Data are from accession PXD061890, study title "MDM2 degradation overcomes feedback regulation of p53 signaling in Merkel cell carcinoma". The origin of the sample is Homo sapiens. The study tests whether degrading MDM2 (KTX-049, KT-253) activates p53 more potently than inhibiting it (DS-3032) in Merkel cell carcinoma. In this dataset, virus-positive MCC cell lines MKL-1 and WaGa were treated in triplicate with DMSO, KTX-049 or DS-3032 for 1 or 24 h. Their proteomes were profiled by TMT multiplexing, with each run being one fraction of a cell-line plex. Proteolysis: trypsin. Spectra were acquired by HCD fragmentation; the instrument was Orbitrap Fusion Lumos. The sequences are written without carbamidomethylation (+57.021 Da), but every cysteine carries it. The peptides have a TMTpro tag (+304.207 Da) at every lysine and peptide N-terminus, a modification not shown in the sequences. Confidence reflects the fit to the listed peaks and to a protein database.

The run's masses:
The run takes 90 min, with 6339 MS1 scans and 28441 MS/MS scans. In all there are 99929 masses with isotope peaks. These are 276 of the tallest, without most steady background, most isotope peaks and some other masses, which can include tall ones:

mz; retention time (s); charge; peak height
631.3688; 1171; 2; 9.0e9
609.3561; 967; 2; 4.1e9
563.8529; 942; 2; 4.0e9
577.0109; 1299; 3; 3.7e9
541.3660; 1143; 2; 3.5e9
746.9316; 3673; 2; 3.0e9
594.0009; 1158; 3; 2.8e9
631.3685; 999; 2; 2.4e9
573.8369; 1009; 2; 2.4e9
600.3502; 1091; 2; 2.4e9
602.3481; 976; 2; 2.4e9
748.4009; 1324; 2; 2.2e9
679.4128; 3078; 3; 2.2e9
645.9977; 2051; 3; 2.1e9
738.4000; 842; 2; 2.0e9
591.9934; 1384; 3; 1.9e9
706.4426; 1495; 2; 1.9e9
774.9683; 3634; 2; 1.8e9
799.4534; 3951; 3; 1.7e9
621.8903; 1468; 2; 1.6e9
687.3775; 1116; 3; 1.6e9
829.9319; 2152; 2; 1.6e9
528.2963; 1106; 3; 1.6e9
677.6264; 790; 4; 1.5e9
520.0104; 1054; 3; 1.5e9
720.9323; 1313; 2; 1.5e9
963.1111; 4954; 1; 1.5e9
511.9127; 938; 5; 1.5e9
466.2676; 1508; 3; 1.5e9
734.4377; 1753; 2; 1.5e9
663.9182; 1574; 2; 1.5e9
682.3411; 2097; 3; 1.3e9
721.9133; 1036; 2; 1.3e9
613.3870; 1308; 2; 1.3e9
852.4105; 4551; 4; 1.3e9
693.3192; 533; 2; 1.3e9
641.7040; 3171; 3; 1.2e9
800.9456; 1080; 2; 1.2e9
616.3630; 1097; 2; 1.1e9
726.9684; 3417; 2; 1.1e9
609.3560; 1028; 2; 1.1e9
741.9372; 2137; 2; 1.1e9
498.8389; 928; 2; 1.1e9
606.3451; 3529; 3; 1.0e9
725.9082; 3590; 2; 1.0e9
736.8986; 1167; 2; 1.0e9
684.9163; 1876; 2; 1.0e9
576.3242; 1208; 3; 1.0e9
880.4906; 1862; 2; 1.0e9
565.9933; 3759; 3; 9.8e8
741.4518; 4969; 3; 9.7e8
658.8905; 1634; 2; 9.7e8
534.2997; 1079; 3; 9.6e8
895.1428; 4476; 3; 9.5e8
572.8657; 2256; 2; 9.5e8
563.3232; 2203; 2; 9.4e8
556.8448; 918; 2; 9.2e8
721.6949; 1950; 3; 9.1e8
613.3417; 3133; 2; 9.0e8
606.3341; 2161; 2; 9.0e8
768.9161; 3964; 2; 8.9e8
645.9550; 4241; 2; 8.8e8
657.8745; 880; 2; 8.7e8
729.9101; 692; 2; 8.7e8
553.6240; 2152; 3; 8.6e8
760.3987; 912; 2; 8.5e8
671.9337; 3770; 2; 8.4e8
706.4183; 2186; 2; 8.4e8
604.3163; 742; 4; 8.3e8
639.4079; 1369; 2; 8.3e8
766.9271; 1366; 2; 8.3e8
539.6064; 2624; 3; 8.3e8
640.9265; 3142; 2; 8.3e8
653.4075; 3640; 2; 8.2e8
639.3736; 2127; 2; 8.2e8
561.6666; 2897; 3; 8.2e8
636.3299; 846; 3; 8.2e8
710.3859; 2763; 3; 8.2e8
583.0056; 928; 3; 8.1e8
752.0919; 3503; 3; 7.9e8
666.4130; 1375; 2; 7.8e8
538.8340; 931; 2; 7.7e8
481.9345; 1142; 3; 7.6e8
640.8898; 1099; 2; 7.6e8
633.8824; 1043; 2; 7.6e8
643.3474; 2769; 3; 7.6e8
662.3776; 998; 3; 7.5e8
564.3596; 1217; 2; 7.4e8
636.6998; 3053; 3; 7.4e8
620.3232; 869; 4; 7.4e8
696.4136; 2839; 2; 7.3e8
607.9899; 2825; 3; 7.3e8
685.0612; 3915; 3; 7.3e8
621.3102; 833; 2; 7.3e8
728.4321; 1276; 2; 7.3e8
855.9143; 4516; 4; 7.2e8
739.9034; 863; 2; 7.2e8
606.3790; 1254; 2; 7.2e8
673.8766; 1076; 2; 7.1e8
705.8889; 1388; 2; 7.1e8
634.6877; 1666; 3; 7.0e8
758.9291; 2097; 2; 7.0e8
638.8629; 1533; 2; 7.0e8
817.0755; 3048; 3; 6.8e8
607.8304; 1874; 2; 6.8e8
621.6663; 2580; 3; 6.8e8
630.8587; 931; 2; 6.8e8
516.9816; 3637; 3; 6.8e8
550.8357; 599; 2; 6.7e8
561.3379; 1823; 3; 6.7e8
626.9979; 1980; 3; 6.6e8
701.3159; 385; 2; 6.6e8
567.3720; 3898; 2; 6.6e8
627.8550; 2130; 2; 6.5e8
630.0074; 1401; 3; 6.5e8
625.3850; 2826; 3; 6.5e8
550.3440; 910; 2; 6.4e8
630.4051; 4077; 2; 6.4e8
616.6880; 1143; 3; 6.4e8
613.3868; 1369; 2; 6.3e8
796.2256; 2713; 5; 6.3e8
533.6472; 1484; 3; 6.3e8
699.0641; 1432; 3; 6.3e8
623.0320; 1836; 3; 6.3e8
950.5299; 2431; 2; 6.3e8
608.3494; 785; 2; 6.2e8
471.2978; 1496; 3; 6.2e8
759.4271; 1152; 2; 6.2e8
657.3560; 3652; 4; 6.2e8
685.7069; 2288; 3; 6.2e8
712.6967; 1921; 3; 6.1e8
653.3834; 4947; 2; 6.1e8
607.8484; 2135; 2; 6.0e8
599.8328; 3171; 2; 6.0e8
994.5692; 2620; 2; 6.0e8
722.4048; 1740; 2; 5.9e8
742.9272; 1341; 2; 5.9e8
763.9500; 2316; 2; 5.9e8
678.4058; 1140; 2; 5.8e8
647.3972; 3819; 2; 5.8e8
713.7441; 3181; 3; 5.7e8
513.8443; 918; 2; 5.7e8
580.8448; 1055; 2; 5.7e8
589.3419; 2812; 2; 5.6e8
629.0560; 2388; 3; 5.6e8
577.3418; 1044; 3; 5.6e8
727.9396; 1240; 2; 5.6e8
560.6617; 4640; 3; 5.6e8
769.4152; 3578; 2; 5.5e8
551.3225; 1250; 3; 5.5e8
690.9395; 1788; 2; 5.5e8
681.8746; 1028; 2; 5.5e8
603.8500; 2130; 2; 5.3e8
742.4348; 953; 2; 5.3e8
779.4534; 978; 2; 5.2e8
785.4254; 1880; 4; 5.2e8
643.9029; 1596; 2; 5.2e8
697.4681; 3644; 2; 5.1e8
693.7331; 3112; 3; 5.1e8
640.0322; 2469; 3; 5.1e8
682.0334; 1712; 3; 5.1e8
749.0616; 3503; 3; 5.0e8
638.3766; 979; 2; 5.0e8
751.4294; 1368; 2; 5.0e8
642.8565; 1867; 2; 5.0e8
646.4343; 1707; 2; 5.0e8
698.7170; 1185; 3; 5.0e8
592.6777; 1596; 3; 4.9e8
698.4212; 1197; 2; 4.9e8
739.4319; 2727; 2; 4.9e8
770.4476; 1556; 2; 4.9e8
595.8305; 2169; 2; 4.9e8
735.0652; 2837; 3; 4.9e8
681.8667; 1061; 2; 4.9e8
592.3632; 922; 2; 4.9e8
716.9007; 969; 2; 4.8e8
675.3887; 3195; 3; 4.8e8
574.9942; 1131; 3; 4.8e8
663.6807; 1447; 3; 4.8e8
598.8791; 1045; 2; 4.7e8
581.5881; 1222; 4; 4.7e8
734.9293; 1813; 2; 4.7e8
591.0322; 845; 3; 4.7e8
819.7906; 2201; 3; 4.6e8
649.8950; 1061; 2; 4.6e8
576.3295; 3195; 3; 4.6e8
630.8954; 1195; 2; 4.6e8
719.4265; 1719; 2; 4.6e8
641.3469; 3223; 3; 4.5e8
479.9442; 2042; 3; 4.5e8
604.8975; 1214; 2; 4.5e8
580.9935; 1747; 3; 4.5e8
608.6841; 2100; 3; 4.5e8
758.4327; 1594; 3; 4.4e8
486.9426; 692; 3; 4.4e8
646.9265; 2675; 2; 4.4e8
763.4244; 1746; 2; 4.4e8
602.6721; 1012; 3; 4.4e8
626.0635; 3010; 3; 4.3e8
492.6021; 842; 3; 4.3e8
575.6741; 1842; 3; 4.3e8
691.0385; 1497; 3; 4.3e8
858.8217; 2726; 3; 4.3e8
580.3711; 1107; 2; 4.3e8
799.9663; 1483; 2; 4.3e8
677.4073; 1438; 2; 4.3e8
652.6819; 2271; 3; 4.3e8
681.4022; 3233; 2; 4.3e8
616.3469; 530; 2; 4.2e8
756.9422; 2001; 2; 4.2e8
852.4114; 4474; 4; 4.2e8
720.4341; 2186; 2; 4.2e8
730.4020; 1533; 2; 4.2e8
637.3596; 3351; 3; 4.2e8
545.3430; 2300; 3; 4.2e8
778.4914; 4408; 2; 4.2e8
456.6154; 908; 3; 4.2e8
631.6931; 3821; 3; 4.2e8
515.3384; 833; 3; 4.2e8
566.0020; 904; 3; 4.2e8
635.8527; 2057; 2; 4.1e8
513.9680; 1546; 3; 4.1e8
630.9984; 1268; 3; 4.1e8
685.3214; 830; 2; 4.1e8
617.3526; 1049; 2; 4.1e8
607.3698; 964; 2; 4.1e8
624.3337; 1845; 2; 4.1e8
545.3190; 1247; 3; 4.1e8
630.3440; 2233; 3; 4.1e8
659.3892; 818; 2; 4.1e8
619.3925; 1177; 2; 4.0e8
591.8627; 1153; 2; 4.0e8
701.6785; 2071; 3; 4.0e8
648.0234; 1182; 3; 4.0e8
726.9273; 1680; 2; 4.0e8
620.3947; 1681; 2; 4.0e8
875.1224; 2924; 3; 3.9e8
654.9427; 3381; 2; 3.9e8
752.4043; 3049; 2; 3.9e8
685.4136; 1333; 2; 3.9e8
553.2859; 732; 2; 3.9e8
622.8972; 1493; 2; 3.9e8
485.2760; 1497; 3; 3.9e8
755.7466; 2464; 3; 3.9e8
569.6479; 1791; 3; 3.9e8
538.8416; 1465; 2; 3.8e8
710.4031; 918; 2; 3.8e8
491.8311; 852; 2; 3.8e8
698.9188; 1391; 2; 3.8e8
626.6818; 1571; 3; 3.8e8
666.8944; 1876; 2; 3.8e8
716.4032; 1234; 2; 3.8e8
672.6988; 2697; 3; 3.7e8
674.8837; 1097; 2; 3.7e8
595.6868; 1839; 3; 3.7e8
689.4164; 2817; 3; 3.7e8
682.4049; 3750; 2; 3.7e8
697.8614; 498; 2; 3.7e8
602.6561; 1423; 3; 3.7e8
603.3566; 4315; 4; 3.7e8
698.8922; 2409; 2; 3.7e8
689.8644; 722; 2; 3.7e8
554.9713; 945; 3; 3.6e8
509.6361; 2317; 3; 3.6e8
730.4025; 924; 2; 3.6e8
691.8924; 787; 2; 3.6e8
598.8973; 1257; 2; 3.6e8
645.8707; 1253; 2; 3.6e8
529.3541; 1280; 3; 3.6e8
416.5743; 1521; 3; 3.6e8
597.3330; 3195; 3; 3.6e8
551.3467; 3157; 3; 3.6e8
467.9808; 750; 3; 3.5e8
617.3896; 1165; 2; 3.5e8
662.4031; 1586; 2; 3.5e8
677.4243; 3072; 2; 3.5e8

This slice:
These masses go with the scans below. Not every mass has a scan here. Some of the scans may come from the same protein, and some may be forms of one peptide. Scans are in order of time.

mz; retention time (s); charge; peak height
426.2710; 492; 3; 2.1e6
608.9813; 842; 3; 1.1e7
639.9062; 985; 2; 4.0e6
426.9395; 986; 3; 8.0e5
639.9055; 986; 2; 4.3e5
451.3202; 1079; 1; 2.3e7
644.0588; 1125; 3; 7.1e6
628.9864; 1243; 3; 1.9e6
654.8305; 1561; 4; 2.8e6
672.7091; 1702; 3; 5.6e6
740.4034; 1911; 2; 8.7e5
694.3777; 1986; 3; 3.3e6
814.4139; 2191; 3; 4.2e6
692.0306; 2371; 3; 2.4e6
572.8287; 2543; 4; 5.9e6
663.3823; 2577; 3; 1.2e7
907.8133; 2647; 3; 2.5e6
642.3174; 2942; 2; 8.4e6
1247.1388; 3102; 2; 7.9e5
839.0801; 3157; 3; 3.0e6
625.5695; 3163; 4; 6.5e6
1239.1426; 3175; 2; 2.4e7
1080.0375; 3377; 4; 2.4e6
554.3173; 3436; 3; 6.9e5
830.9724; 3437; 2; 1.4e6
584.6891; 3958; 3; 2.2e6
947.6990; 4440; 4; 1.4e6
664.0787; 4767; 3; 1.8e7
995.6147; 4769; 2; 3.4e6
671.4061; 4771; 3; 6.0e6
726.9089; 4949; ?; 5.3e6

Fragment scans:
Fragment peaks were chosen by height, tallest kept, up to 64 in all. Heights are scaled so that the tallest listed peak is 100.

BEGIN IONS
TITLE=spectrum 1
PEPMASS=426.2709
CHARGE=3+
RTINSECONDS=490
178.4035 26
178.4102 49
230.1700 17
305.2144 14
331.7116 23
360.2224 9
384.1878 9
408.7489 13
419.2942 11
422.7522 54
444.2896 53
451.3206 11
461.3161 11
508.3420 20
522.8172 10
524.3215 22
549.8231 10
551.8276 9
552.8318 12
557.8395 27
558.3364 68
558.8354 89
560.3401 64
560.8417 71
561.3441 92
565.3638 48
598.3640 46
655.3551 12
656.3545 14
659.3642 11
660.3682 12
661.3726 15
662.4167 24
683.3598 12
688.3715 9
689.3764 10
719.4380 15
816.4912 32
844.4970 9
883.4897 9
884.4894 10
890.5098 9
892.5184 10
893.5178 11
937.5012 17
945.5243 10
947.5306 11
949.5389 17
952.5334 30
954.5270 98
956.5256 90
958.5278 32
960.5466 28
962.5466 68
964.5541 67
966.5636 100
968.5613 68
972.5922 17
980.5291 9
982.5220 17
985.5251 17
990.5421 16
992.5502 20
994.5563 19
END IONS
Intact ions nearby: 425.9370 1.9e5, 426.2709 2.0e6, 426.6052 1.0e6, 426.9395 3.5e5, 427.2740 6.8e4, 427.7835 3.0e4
Candidate peptides:
1. RPGPGGK	probable
Ions assigned: y3 565.3638; b3-17 598.3640; y6 816.4912; y4 662.4167; y4^2 331.7116; y2 508.3420; y5 719.4380; tag ion 305.2144; y6^2 408.7489; y1 451.3206; b1 461.3161; y5^2 360.2224

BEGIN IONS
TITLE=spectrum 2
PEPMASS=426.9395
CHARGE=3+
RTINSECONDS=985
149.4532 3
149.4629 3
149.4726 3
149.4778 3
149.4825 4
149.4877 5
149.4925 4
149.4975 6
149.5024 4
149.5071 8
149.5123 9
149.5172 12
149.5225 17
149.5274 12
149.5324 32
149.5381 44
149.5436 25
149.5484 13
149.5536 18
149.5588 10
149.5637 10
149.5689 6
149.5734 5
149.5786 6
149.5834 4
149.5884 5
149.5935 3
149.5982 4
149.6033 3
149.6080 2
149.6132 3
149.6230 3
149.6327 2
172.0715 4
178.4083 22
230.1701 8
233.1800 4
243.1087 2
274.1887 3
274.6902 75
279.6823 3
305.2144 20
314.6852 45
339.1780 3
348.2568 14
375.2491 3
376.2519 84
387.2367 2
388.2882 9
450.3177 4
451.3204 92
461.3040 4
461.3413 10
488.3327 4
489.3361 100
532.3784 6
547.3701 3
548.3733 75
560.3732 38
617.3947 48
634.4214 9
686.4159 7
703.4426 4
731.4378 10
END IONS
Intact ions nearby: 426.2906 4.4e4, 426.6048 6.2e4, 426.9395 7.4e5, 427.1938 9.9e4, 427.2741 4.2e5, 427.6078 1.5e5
Candidate peptides:
1. ALAGNPK	probable
Ions assigned: b2 489.3361; y1 451.3204; b1 376.2519; y2 548.3733; y2^2 274.6902; b4 617.3947; b3 560.3732; tag ion 305.2144; a1 348.2568; b5 731.4378; a2 461.3413; a3 532.3784; int. GN 172.0715; a5 703.4426; int. AGN 243.1087

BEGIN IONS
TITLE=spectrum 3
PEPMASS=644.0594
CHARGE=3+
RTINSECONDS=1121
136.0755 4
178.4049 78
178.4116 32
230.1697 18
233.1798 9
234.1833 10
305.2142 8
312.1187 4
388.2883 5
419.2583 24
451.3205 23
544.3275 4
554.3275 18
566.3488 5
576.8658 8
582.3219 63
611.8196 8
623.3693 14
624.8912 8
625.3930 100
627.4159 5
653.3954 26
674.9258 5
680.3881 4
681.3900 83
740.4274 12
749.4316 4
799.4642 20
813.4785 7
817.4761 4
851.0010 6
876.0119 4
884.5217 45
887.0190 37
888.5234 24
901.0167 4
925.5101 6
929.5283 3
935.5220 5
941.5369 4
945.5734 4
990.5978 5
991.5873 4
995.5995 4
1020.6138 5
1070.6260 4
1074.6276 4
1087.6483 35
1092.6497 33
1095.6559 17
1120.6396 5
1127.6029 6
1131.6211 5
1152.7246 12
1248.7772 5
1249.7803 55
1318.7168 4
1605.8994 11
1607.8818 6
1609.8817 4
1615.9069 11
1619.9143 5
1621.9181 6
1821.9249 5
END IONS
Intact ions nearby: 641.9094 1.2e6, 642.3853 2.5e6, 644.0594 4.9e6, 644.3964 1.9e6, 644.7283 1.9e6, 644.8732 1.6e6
Candidate peptides:
1. NYVPPKGDK	secure
Ions assigned: y6^2 625.3930; b3 681.3900; b2 582.3219; y6 1249.7803; a3 653.3954; b1 419.2583; y1 451.3205; int. PPKGD 799.4642; a2 554.3275; y3 623.3693; b8^2 740.4274; y5 1152.7246; tag ion 305.2142; y5^2 576.8658; y2 566.3488; y7^2 674.9258; int. PPK 627.4159; immonium Y 136.0755

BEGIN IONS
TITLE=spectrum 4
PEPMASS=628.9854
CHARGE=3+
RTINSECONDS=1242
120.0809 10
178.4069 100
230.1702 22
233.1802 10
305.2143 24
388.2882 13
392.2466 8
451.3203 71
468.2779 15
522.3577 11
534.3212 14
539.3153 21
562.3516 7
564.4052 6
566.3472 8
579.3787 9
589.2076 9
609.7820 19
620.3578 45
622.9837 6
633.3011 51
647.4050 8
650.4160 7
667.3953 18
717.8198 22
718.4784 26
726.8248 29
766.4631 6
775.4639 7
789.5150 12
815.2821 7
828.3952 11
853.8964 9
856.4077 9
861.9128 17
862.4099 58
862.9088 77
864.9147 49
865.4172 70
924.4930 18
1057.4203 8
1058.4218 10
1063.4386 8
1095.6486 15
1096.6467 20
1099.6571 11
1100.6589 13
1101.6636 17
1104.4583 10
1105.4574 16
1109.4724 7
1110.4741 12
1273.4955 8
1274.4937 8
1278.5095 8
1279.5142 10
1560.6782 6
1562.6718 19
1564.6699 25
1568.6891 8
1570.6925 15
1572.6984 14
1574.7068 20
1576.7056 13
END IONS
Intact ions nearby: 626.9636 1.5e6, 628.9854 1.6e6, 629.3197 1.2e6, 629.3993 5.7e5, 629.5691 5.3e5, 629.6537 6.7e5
Candidate peptides:
1. SIDSNPYDTDK, carrying a sodium ion in place of a proton (+21.982 Da) at an undetermined site	probable
Ions assigned: y1 451.3203; y8^2 633.3011; b3 620.3578; tag ion 305.2143; y3 667.3953; b1 392.2466; y2 566.3472; p-18^3 622.9837

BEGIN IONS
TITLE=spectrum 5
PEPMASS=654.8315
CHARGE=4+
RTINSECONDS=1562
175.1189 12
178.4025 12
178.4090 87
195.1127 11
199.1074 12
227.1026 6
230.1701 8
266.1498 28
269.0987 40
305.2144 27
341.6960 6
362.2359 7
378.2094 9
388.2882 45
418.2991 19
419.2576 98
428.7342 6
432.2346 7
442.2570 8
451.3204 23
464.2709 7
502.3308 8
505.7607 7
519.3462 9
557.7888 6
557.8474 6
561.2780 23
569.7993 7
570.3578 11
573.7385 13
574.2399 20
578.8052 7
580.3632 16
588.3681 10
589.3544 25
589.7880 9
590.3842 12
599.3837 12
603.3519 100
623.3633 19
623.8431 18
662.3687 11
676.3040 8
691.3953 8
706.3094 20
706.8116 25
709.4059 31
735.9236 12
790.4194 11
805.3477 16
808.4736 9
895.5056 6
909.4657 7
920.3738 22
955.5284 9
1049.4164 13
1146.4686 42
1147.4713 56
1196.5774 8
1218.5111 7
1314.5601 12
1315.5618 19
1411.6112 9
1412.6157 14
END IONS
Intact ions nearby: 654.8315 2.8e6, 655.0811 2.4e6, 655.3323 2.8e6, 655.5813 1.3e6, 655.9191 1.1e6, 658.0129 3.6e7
Candidate peptides:
1. GGPPCKPPAPEDEDEAWR	secure
Ions assigned: b6^2 603.3519; b2 419.2576; y9 iso1 1147.4713; y9 1146.4686; int. PPA 266.1498; tag ion 305.2144; y12^2 iso1 706.8116; y4 561.2780; y7 920.3738; y12^2 706.3094; y6 805.3477; y12 iso1 1412.6157; y9^2 573.7385; y8 1049.4164; y1 175.1189; b9^2 735.9236; y11 1314.5601; y12 1411.6112; b8-18^2 691.3953; y5 676.3040; y3 432.2346; b1 362.2359

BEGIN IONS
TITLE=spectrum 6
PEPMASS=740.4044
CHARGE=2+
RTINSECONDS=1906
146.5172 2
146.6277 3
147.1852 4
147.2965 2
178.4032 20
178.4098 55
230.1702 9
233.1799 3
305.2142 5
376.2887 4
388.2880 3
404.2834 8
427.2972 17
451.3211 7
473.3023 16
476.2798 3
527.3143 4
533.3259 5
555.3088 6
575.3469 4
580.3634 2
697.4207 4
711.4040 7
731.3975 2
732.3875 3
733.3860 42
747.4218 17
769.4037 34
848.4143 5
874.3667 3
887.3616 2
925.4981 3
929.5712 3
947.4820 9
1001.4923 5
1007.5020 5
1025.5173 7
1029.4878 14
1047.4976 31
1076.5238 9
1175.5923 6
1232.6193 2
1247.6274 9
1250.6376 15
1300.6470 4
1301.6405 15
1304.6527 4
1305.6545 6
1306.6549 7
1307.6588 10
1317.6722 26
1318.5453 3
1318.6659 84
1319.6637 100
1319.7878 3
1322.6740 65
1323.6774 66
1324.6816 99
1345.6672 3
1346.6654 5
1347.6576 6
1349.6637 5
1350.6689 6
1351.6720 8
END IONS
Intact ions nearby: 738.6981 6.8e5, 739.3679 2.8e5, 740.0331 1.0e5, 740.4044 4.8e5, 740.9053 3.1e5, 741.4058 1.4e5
Candidate peptides:
1. VEVDMEK, carrying a sodium ion in place of a proton (+21.982 Da) at an undetermined site	uncertain
Ions assigned: b4 769.4037; b6 1029.4878; y6 1076.5238; y5 947.4820; b1 404.2834; y3 711.4040; y1 451.3211; a6 1001.4923; y4 848.4143; tag ion 305.2142; b2 533.3259; a1 376.2887; p-18^2 731.3975; y2 580.3634

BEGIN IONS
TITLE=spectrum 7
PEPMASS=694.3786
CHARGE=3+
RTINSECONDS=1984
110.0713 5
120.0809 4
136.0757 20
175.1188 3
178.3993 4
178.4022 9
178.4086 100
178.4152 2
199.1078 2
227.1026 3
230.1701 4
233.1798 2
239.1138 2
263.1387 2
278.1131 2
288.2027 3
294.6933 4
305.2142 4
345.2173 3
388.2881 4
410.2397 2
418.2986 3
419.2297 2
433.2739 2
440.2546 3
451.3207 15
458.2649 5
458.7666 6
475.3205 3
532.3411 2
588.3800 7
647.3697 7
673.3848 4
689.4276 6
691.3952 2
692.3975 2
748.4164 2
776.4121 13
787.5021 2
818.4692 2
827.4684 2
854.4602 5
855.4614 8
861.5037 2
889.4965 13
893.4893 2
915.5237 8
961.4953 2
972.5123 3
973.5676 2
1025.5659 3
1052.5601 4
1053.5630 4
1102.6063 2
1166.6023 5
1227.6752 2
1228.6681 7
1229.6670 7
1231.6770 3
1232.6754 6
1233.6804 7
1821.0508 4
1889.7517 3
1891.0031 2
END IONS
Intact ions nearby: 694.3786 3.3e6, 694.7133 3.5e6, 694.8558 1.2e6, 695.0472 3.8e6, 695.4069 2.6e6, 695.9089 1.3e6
Candidate peptides:
1. GIGDELYNPETHK	secure
Ions assigned: immonium Y 136.0757; y1 451.3207; b6 889.4965; b5 776.4121; y5 915.5237; y2 588.3800; b4 647.3697; y3 689.4276; y5^2 iso1 458.7666; y5^2 458.2649; b8 1166.6023; immonium H 110.0713; tag ion 305.2142; y2^2 294.6933; b7 iso1 1053.5630; b7 1052.5601; b2 475.3205; y3^2 345.2173; a6 861.5037; b3 532.3411; y4 818.4692; a5 748.4164

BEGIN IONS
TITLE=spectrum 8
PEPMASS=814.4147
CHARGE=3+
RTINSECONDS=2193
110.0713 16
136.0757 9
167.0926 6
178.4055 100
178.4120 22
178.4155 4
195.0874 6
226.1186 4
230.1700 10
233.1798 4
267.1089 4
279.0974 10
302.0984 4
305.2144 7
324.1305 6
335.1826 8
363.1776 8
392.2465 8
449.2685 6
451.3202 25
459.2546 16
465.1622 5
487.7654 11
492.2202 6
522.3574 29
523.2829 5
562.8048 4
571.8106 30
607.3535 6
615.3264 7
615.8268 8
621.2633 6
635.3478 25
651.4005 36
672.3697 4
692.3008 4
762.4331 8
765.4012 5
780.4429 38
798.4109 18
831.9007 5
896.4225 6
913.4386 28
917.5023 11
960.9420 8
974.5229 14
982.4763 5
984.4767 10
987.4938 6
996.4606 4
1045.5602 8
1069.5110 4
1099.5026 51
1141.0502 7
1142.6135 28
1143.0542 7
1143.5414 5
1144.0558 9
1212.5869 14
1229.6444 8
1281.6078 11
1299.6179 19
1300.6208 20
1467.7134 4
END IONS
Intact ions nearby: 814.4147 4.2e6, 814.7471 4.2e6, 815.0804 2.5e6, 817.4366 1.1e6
Candidate peptides:
1. SGWYDADLSPAGHEEAK	secure
Ions assigned: b7 1099.5026; y4 780.4429; y3 651.4005; y8^2 571.8106; y2 522.3574; b5 913.4386; y8 1142.6135; y1 451.3202; b3 635.3478; b9 iso1 1300.6208; b9 1299.6179; b4 798.4109; immonium H 110.0713; y5^2 459.2546; y6 974.5229; b8 1212.5869; y6^2 487.7654; y5 917.5023; b9-18 1281.6078; int. YD 279.0974; b6 984.4767; immonium Y 136.0757; y7 1045.5602; b1 392.2465; int. PAGH 363.1776; y9^2 iso1 615.8268; y4-18 762.4331; y9 1229.6444; y9^2 615.3264; tag ion 305.2144; int. GH 195.0874; a3 607.3535; int. PAGHE 492.2202; int. GH-28 167.0926; int. PAGHEE 621.2633; int. GHE 324.1305; b2 449.2685; int. YDAD 465.1622; y7^2 523.2829; int. HE 267.1089; int. DAD 302.0984; y8-18^2 562.8048; int. PAG 226.1186; b11 1467.7134

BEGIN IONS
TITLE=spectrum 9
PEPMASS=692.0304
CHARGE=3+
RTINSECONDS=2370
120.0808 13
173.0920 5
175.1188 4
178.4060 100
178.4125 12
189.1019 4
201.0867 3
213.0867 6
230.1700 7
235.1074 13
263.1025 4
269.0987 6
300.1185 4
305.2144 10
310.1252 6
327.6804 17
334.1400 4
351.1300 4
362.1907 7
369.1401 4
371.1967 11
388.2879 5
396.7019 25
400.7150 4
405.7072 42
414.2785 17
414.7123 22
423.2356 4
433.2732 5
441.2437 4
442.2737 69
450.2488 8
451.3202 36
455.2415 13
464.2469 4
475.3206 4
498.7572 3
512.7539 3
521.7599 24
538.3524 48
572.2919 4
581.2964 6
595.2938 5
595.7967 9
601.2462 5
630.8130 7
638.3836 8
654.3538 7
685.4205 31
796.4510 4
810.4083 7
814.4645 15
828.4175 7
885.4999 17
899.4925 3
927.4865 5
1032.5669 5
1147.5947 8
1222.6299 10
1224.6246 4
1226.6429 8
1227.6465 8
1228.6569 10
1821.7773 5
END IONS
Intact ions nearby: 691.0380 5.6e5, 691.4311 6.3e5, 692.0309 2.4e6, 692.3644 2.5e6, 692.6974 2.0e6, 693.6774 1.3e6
Candidate peptides:
1. HPDSSVN(+0.98)FAEFSK	secure
Ions assigned: b1 442.2737; y2 538.3524; b5-18^2 405.7072; y1 451.3202; y3 685.4205; b7^2 521.7599; b5^2 414.7123; y5 885.4999; b3^2 327.6804; a1 414.2785; y4 814.4645; immonium F 120.0808; int. FS 235.1074; b6-18^2 455.2415; b4^2 371.1967; tag ion 305.2144; y8-18 1228.6569; y7 1147.5947; b4-18^2 362.1907; b9^2 630.8130; b3 654.3538; b5-18 810.4083; b5 828.4175; int. PD 213.0867; b8^2 595.2938; int. AE-28 173.0920; b6 927.4865; int. PDSSVN(+0.98) 601.2462; y6 1032.5669; y4-18 796.4510; int. N(+0.98)F 263.1025; int. N(+0.98)FA 334.1400; int. PDS 300.1185; b6^2 464.2469; b7-18^2 512.7539; int. AE 201.0867; a6 899.4925

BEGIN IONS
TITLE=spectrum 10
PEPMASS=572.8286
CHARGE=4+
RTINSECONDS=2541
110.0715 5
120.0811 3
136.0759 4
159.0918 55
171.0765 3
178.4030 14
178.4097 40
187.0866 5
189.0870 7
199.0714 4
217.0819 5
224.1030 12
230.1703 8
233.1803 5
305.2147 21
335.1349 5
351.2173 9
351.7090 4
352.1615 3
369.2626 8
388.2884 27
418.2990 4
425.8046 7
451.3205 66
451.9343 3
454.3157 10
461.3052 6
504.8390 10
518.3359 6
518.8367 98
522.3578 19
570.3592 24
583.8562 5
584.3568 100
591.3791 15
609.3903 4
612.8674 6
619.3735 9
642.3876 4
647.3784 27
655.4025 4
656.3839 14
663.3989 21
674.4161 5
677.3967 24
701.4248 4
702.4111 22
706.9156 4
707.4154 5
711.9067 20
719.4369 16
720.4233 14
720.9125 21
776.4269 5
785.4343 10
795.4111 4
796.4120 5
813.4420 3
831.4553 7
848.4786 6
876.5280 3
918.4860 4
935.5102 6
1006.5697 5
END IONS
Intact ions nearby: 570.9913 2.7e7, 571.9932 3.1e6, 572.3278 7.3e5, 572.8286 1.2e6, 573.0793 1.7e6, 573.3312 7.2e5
Candidate peptides:
1. KLGEMWSEQS(-18.01)AK	probable
Ions assigned: b5^2 584.3568; b4^2 518.8367; y1 451.3205; immonium W 159.0918; b6^2 677.3967; y4-17 702.4111; tag ion 305.2147; b7^2 720.9125; b7-18^2 711.9067; y2 522.3578; y4 719.4369; y3 591.3791; b3^2 454.3157; b8^2 785.4343; y4-18^2 351.2173; b1^2 369.2626; int. SE-28 189.0870; b2^2 425.8046; y5-17 831.4553; y6 935.5102; y5 848.4786; int. SE 217.0819; b8-18^2 776.4269; y4-18 701.4248; int. SE-18 199.0714; y4-17^2 351.7090; y6-17 918.4860

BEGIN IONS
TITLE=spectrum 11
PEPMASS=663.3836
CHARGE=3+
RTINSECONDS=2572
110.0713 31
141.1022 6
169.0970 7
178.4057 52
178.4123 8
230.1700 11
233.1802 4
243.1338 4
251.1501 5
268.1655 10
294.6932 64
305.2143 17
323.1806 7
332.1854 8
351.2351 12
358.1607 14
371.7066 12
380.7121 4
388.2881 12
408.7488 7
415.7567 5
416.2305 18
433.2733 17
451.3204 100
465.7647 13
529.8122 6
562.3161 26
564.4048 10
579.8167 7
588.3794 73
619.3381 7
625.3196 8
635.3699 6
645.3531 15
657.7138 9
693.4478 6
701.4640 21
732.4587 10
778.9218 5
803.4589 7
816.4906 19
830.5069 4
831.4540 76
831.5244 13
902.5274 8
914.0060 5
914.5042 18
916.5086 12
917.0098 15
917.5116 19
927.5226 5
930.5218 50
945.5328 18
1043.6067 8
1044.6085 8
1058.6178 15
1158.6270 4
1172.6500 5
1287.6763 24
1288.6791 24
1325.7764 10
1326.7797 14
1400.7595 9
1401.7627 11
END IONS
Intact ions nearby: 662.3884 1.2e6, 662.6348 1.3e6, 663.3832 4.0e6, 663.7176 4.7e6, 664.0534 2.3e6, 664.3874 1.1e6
Candidate peptides:
1. QETPAVLEDLHK	secure
Ions assigned: y1 451.3204; b5 831.4540; y2 588.3794; y2^2 294.6932; b6 930.5218; immonium H 110.0713; b2 562.3161; b9 iso1 1288.6791; b9 1287.6763; y3 701.4640; y4 816.4906; y5 945.5328; b1 433.2733; tag ion 305.2143; y6 1058.6178; b3-18 645.3531; y9 iso1 1326.7797; int. LED 358.1607; y3^2 351.2351; b10 iso1 1401.7627; y9 1325.7764; int. PAV 268.1655; b10 1400.7595; b7 iso1 1044.6085; a6 902.5274; int. PAVLED 625.3196; b7 1043.6067; y4^2 408.7488; int. PA 169.0970; a5 803.4589; y6^2 529.8122; a3 635.3699; int. PA-28 141.1022; y5-18 927.5226; b8 1172.6500; int. LH 251.1501; int. LE 243.1338

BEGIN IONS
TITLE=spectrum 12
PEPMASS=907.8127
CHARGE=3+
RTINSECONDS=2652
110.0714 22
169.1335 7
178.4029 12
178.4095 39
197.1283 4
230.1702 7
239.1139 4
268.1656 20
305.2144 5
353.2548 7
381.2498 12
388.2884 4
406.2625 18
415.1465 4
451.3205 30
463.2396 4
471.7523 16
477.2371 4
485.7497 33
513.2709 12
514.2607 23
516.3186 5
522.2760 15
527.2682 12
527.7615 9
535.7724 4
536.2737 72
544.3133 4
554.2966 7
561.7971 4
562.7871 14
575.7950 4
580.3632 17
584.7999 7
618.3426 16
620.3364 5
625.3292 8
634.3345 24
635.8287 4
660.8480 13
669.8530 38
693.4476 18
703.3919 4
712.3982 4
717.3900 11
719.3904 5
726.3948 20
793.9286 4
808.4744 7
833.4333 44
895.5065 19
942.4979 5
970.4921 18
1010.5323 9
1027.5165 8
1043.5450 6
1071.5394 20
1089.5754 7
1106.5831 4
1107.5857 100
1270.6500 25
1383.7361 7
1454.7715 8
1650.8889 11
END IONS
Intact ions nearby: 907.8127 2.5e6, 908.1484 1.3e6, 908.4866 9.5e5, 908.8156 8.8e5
Candidate peptides:
1. TPDTNHTPVALYPDSDLEK	secure
Ions assigned: y7 1107.5857; b7^2 536.2737; b5 833.4333; b10^2 669.8530; b6^2 485.7497; y1 451.3205; y8 1270.6500; b9^2 634.3345; immonium H 110.0714; b7 1071.5394; b11^2 726.3948; int. PVA 268.1656; y5 895.5065; b6 970.4921; y3 693.4476; b1 406.2625; y2 580.3632; b3 618.3426; b10-18^2 660.8480; b7-18^2 527.2682; int. PVAL 381.2498; b11-18^2 717.3900; y12 1650.8889; b7-17^2 527.7615; y6 1010.5323; y10 1454.7715; b9-18^2 625.3292; y7^2 554.2966; y9 1383.7361; int. PV-28 169.1335; y4 808.4744; y7-18 1089.5754; b8^2 584.7999; y16-18^2 1043.5450; b4 719.3904; tag ion 305.2144; a6 942.4979; int. PVALY 544.3133; y8^2 635.8287; b8-18^2 575.7950; int. PV 197.1283; int. HT 239.1139; b6-17^2 477.2371; int. PDSD 415.1465

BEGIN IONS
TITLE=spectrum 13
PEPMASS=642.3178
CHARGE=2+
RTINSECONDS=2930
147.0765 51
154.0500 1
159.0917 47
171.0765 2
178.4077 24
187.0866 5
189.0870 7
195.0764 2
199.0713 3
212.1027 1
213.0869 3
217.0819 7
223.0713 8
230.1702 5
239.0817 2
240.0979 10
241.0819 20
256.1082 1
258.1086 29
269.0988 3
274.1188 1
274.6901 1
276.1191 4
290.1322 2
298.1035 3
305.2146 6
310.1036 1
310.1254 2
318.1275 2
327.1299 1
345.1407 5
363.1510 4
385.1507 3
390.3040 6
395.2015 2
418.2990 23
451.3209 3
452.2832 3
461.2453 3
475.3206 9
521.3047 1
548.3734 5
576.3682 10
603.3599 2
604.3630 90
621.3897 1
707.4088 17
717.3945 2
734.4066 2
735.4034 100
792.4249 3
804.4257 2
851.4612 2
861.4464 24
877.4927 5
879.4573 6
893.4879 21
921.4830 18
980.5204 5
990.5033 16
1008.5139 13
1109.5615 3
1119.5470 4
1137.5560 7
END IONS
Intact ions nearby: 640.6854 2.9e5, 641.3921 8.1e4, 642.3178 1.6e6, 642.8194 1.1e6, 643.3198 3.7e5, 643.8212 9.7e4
Candidate peptides:
1. LGEMWSEQ	secure
Ions assigned: b4 735.4034; b3 604.3630; y1 147.0765; immonium W 159.0917; y2-18 258.1086; b1 418.2990; a5 893.4879; b5 921.4830; a4 707.4088; b6-18 990.5033; b6 1008.5139; a3 576.3682; b2 475.3206; b7 1137.5560; int. SE 217.0819; int. SE-28 189.0870; a1 390.3040; tag ion 305.2146; y3-18 345.1407; a6 980.5204; y3 363.1510; y2 276.1191; b7-18 1119.5470; a7 1109.5615; int. SE-18 199.0713; b4-18 717.3945; int. MW-28 290.1322; int. MW 318.1275; int. WS-18 256.1082; int. WS 274.1188

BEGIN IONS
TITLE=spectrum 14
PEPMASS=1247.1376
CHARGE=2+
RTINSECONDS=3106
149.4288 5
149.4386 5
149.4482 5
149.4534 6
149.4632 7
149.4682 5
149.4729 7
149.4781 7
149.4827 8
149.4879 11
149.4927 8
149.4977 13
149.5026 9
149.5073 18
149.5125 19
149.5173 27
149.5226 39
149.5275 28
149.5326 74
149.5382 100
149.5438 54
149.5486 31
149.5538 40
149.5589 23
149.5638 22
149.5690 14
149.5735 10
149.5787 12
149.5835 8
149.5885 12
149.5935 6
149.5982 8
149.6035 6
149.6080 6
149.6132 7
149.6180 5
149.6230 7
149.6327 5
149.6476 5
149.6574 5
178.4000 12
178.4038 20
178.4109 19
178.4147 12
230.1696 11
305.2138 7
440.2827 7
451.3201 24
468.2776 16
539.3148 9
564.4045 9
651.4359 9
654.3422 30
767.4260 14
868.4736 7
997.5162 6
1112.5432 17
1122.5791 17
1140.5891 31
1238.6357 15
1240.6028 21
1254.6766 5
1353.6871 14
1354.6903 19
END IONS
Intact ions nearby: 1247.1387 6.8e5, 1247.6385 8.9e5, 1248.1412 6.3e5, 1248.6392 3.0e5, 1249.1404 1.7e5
Candidate peptides:
1. YADLTEDQLP(+15.99)SCESLK	favoured
Ions assigned: y7 1140.5891; b3 654.3422; y1 451.3201; b8 1240.6028; b9 iso1 1354.6903; b7 1112.5432; y7-18 1122.5791; b1 468.2776; b9 1353.6871; b4 767.4260; b2 539.3148; y2 564.4045; y3 651.4359; tag ion 305.2138; b5 868.4736; a1 440.2827; b6 997.5162

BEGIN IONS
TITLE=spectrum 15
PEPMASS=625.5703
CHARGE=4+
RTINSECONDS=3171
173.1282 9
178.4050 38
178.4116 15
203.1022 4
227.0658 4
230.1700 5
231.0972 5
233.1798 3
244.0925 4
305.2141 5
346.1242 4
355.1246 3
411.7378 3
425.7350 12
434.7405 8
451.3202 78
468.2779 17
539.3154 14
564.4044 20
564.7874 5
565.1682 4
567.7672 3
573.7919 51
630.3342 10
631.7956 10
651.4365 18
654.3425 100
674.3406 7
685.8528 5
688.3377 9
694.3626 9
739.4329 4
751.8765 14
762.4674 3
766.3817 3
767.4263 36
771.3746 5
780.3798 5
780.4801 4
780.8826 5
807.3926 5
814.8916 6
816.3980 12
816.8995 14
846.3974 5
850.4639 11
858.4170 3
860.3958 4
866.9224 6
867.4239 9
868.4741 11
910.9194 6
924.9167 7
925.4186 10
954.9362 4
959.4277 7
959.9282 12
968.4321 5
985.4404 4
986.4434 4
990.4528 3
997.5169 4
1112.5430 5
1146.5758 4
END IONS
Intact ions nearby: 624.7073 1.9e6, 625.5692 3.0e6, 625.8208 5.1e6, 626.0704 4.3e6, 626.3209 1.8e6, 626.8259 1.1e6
Candidate peptides:
1. YADLTEDQLPSCESLK, carrying a sodium ion in place of a proton (+21.982 Da) at an undetermined site	probable
Ions assigned: b3 654.3425; y1 451.3202; y7^2 573.7919; b4 767.4263; y2 564.4044; y3 651.4365; b1 468.2779; y10^2 751.8765; y11^2 iso1 816.8995; b2 539.3154; y11^2 816.3980; b5 868.4741; b5-18 850.4639; y8^2 630.3342; y9^2 694.3626; y12^2 iso1 867.4239; y12^2 866.9224; tag ion 305.2141; y9-17^2 685.8528; b7 1112.5430; int. TE 231.0972; y11-18^2 807.3926; y7-18^2 564.7874; y7 1146.5758; int. DQ 244.0925; int. TE-28 203.1022; b6 997.5169; a4 739.4329; int. TED 346.1242; y12-17^2 858.4170

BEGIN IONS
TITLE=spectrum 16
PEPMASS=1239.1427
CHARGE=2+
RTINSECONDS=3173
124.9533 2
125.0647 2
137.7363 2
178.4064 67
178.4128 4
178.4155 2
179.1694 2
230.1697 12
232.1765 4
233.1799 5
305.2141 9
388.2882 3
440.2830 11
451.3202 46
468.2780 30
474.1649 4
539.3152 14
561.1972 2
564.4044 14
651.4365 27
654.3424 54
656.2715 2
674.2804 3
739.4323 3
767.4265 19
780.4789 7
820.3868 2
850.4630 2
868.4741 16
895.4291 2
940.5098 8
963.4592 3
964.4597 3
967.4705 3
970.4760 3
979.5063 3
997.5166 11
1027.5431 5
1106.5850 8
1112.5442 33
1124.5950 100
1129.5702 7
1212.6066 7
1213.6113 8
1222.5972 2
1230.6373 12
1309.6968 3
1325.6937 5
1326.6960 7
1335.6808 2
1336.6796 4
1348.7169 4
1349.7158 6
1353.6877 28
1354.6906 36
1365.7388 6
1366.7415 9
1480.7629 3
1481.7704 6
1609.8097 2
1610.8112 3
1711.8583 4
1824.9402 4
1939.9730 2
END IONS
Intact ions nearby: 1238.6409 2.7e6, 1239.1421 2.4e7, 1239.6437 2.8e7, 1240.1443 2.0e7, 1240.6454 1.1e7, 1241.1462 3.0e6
Compared with scan 15, this peptide measures about 21.98 Da lighter. Shared peaks include that scan's b3, b4, b5, b6, b7, y1, y2 and y3. Moved by the same mass: scan 15's y7 to 1124.5950.
Candidate peptides:
1. YADLTEDQLPSCESLK	secure
Ions assigned: y7 1124.5950; b3 654.3424; y1 451.3202; b9 iso1 1354.6906; b7 1112.5442; b1 468.2780; b9 1353.6877; y3 651.4365; b4 767.4265; b5 868.4741; b2 539.3152; y2 564.4044; p-17^2 1230.6373; b6 997.5166; a1 440.2830; y9 iso1 1366.7415; tag ion 305.2141; y5 940.5098; y7-18 1106.5850; a9 iso1 1326.6960; y4 780.4789; y9 1365.7388; y9-17 iso1 1349.7158; a9 1325.6937; y6 1027.5431; y9-17 1348.7169; int. PSCE 474.1649; y10 1480.7629; y11 iso1 1610.8112; a4 739.4323; int. PSCESL 674.2804; b6-18 979.5063; b5-18 850.4630; b8-18 1222.5972; y11 1609.8097; b9-18 1335.6808; int. PSCES 561.1972

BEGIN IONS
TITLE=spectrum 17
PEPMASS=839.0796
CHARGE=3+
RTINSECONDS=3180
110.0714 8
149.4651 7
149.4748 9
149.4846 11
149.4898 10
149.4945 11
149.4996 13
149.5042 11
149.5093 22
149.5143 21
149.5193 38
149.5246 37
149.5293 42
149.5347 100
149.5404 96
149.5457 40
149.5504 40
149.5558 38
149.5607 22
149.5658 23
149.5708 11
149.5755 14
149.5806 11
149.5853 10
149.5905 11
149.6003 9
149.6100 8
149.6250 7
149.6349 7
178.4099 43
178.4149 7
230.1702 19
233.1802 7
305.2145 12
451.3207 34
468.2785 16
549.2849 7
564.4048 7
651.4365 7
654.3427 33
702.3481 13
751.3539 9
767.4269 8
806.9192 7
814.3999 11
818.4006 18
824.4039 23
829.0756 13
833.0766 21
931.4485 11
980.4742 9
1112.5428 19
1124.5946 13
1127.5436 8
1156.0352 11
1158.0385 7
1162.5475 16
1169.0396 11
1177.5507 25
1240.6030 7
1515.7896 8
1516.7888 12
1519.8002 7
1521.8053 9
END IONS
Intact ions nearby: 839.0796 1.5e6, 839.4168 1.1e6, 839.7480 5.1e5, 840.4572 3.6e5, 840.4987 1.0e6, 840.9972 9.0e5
Relative to scan 16, the neutral mass is about 37.95 Da heavier. Shared peaks include scan 16's b1, b3, b4, b7, y1, y2 and y3. Moved by the same mass: that scan's y7 to 1162.5475.
Candidate peptides:
1. YADLTEDQLPSCESLK with a calcium ion in place of two protons (+37.947 Da); the site is not settled	probable
Ions assigned: y1 451.3207; b3 654.3427; p-18^3 833.0766; b7 1112.5428; b1 468.2785; y7 1162.5475; y9^2 702.3481; tag ion 305.2145; y13^2 931.4485; y10-17^2 751.3539; b4 767.4269; y3 651.4365; y2 564.4048; b8 1240.6030

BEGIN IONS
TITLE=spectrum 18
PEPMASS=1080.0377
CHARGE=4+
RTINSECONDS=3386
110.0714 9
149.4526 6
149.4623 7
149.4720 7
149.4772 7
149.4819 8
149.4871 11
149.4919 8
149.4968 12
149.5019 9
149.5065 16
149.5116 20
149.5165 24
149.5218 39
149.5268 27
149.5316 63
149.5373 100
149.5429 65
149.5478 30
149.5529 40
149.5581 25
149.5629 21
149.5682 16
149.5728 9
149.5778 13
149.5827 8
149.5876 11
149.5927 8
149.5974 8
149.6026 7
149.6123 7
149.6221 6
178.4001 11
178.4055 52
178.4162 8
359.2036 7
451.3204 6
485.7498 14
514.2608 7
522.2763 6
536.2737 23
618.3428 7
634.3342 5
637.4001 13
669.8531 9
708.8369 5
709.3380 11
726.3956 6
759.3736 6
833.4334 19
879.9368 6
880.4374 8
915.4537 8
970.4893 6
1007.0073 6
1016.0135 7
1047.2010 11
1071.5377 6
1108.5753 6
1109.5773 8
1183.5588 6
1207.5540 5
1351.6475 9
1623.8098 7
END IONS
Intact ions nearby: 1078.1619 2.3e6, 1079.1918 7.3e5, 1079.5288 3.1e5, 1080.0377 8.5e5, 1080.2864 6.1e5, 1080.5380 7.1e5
Candidate peptides:
1. TPDTNHTPVALYPDSDLEKEEEESEEDWK at M+1	probable
Ions assigned: b7^2 536.2737; b5 833.4334; b6^2 485.7498; y2 637.4001; immonium H 110.0714; b10^2 669.8531; y17^2 1351.6475; b3 618.3428; b7 1071.5377; b11^2 726.3956; b6 970.4893; y1 451.3204; b9^2 634.3342

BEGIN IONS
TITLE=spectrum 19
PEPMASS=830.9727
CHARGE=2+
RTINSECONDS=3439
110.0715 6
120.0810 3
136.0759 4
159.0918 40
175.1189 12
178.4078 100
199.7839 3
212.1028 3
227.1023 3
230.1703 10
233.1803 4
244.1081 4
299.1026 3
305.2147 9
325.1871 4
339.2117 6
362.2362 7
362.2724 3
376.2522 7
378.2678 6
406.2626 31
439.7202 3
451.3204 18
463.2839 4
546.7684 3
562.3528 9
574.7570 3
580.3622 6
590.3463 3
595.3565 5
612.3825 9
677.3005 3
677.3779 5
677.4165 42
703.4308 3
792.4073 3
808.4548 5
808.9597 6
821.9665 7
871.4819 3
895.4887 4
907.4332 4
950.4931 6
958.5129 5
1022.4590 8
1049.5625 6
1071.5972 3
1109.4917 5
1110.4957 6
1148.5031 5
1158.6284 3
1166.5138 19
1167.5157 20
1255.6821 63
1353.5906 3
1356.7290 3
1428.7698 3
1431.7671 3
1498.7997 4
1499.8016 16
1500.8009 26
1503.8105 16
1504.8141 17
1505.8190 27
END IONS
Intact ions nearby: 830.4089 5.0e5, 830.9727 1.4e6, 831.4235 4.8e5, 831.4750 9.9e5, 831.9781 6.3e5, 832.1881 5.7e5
Candidate peptides:
1. TPSISCVPNLIR	secure
Ions assigned: y11 1255.6821; b1 406.2626; y1 175.1189; tag ion 305.2147; y5 612.3825; a3 562.3528; p-18^2 821.9665; b6 950.4931; a1 378.2678; b7 1049.5625; y5-17 595.3565; y8 958.5129; int. PNL 325.1871; b4 703.4308; y10 1158.6284; y9 1071.5972; b3 590.3463; y7 871.4819

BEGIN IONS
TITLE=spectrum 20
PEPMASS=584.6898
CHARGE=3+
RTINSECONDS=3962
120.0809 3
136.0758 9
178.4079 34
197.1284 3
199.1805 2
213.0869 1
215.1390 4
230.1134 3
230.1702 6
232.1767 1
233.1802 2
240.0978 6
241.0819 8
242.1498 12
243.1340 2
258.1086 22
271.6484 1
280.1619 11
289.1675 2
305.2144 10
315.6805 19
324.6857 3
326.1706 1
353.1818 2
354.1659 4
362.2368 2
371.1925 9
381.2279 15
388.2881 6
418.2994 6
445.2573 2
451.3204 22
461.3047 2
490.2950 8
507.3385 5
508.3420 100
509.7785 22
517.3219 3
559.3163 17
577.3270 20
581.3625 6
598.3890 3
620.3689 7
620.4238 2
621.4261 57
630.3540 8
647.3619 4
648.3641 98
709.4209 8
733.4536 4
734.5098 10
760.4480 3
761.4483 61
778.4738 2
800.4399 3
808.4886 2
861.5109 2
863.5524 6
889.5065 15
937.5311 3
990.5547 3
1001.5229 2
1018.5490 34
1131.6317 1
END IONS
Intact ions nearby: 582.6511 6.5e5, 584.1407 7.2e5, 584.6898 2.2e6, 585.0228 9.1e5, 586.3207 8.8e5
Candidate peptides:
1. GQSALQEILGK	secure
Ions assigned: y2 508.3420; b4 648.3641; b5 761.4483; y3 621.4261; b7 1018.5490; int. QE 258.1086; y1 451.3204; b3 577.3270; b3-18 559.3163; b6 889.5065; int. LQ 242.1498; y4 734.5098; tag ion 305.2144; int. LQE 371.1925; b2 490.2950; b4-18 630.3540; a4 620.3689; y5 863.5524; int. QE-18 240.0978; a5 733.4536; int. EI-28 215.1390; int. QE-28 230.1134; a7 990.5547; b1 362.2368; a6 861.5109; b7-17 1001.5229; int. LQE-18 353.1818; int. EI 243.1340; b8 1131.6317

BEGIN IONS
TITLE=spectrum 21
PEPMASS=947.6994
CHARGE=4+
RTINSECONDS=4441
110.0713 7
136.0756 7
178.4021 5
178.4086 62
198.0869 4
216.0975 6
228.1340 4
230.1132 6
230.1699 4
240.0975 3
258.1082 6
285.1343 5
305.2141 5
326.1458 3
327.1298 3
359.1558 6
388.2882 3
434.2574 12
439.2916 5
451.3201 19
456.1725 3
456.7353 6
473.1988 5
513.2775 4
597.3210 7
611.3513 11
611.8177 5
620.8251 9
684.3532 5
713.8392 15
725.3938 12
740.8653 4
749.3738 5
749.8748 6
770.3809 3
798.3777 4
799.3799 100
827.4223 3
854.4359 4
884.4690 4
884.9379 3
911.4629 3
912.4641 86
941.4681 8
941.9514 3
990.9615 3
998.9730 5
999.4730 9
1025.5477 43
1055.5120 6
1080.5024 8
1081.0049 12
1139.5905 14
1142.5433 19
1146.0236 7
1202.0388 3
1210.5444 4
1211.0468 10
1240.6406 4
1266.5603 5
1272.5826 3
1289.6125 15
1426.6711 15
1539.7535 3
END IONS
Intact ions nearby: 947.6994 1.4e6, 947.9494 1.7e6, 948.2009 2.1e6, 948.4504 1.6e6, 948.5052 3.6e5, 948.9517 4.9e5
Candidate peptides:
1. EYSDIINTQEMYNDDLIHFSNSENCK	secure
Ions assigned: b4 799.3799; b5 912.4641; b6 1025.5477; y7 1142.5433; y1 451.3201; y9 1426.6711; y9^2 713.8392; y8 1289.6125; b7 1139.5905; y3 725.3938; b1 434.2574; y15^2 iso1 1081.0049; y2 611.3513; y17^2 iso1 1211.0468; y14^2 iso1 999.4730; y15^2 1080.5024; y5 941.4681; immonium Y 136.0756; immonium H 110.0713; y16^2 1146.0236; b2 597.3210; int. QE 258.1082; int. TQ 230.1132; int. TQE 359.1558; y6 1055.5120; int. NT 216.0975; int. NTQE 473.1988; b3 684.3532; tag ion 305.2141; int. HF 285.1343; y14^2 998.9730; y17^2 1210.5444; b8 1240.6406; y4 854.4359; a5 884.4690; int. NT-18 198.0869; int. IN 228.1340; y17-17^2 1202.0388; y13^2 941.9514; y8-17 1272.5826; y10 1539.7535; y10^2 770.3809; int. QE-18 240.0975

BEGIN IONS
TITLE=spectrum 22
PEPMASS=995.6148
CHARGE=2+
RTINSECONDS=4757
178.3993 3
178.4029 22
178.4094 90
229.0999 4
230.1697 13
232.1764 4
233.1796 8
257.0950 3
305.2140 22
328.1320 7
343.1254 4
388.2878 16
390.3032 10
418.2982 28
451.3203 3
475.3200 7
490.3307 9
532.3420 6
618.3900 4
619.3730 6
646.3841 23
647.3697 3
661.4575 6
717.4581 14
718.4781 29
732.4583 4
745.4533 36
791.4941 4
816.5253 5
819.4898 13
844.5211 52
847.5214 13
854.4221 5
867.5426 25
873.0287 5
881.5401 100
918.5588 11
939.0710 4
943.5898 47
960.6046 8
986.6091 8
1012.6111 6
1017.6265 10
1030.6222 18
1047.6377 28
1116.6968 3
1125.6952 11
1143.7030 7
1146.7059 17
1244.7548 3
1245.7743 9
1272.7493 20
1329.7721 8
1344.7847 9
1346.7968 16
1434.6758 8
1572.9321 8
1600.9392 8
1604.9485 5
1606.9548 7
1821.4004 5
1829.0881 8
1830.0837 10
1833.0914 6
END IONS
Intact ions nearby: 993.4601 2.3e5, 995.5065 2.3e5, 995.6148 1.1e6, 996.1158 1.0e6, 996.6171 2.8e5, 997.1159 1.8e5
Candidate peptides:
1. LGGNVVVSLEGKPL	secure
Ions assigned: b12^2 881.5401; b6 844.5211; b7 943.5898; b5 745.4533; y4 718.4781; y7 1047.6377; b1 418.2982; b4 646.3841; tag ion 305.2140; b10 1272.7493; b8 1030.6222; y8 1146.7059; a5 717.4581; y5 847.5214; b9-18 1125.6952; a1 390.3032; int. GK 490.3307; y9 1245.7743; p-18^2 986.6091; b11 1329.7721; y6 960.6046; y13 1572.9321; b9 1143.7030; b2 475.3200; b3 532.3420; int. EGK 619.3730; y3 661.4575; b8-18 1012.6111; a6 816.5253; b12-17^2 873.0287; a4 618.3900; int. LEGK 732.4583; a10 1244.7548

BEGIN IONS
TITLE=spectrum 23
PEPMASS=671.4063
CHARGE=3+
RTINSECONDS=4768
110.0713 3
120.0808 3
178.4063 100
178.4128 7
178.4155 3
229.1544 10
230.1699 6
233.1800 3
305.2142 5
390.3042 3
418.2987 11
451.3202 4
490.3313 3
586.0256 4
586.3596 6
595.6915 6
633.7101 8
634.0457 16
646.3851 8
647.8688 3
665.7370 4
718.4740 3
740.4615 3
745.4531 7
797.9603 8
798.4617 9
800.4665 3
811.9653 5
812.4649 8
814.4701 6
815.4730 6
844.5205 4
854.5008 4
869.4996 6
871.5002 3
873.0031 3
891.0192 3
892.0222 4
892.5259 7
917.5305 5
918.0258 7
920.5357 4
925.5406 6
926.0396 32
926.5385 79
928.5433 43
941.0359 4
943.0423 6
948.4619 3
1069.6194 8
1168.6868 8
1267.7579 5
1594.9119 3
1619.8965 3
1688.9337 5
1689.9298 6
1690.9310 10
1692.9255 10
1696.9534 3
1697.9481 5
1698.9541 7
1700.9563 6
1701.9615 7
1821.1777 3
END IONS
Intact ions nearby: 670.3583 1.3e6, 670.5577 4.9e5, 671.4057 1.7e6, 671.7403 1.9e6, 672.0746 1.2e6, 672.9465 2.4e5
Against scan 22, the neutral mass is about 21.98 Da heavier. Shared peaks include scan 22's b1, b4, b5, b6 and y4. Shifted by that mass, divided by the ion's charge: scan 22's b12^2 to 892.5259, y5 to 869.4996, y7 to 1069.6194, y8 to 1168.6868, y9 to 1267.7579.
Candidate peptides:
1. LGGNVVVSLEGKPL + a sodium ion in place of a proton (+21.982 Da) (site open)	probable
Ions assigned: b1 418.2987; y2 229.1544; y13^2 iso1 798.4617; y7 1069.6194; b4 646.3851; y13^2 797.9603; y8 1168.6868; b12^2 892.5259; b5 745.4531; y5 869.4996; tag ion 305.2142; y9 1267.7579; b6 844.5205; a1 390.3042; y4 718.4740; y13 1594.9119

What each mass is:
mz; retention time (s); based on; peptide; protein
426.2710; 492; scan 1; RPGPGGK; PRRC2A
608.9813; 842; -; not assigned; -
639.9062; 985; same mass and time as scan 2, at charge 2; ALAGNPK; SH3BGRL3 (or a close relative)
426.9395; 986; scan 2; ALAGNPK; SH3BGRL3 (or a close relative)
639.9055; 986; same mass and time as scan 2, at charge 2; ALAGNPK; SH3BGRL3 (or a close relative)
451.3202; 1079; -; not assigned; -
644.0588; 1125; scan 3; NYVPPKGDK; HMGB2
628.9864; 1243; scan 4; SIDSNPYDTDK + a sodium ion in place of a proton (+21.982 Da) (site open); NSF
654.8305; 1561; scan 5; GGPPCKPPAPEDEDEAWR; PRRC2A
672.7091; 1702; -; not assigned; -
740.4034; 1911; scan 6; VEVDMEK plus a sodium ion in place of a proton (+21.982 Da), site not determined (only a guess); NSF (or a close relative), if the peptide is right
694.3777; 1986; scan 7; GIGDELYNPETHK; ATP13A3
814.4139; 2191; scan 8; SGWYDADLSPAGHEEAK; PGAM1
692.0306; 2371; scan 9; HPDSSVN(+0.98)FAEFSK; HMGB2
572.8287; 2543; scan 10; KLGEMWSEQS(-18.01)AK; HMGB2
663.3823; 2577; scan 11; QETPAVLEDLHK; ATP13A3
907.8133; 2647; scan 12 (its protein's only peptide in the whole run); TPDTNHTPVALYPDSDLEK; NFKBIB (rests on one peptide)
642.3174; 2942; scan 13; LGEMWSEQ; HMGB2
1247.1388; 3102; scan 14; YADLTEDQLP(+15.99)SCESLK (uncertain); PGAM1, if the peptide is right
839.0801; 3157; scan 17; YADLTEDQLPSCESLK with a calcium ion in place of two protons (+37.947 Da) (unlocalised); PGAM1
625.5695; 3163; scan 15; YADLTEDQLPSCESLK + a sodium ion in place of a proton (+21.982 Da) (site open); PGAM1
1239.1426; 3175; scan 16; YADLTEDQLPSCESLK; PGAM1
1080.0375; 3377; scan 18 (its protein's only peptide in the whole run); TPDTNHTPVALYPDSDLEKEEEESEEDWK at M+1; NFKBIB (rests on one peptide)
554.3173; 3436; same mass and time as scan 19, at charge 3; TPSISCVPNLIR; ATP13A3
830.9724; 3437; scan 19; TPSISCVPNLIR; ATP13A3
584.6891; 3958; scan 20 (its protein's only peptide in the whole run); GQSALQEILGK; IQGAP3 (rests on one peptide)
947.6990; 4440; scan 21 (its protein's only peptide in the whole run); EYSDIINTQEMYNDDLIHFSNSENCK; APBA2 (rests on one peptide)
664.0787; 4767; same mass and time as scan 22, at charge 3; LGGNVVVSLEGKPL; CFL2
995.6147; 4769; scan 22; LGGNVVVSLEGKPL; CFL2
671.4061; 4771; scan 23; LGGNVVVSLEGKPL, carrying a sodium ion in place of a proton (+21.982 Da) at an undetermined site; CFL2
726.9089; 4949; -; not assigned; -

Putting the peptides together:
- Scans 1 and 5: 2 peptides of Protein PRRC2A (PRRC2A, P48634). These scans cover residues 433-450 and 1398-1404 of its 2157 residues.
- Scans 3, 9, 10 and 13: 4 peptides of High mobility group protein B2 (HMGB2, P26583). These scans cover residues 31-43, 77-85 and 128-139 of its 209 residues.
- Scans 7, 11 and 19: 3 peptides of Polyamine-transporting ATPase 13A3 (ATP13A3, Q9H7F0). These scans cover residues 343-355, 728-739 and 915-926 of its 1226 residues.
- Scans 8, 15, 16 and 17: 2 peptides of Phosphoglycerate mutase 1 (PGAM1, P18669). These scans cover residues 23-39 and 142-157 of its 254 residues. Scan 14 may belong here too.
- Scans 12 and 18: 2 peptides of NF-kappa-B inhibitor beta (NFKBIB, Q15653). These scans cover residues 169-197 of its 356 residues.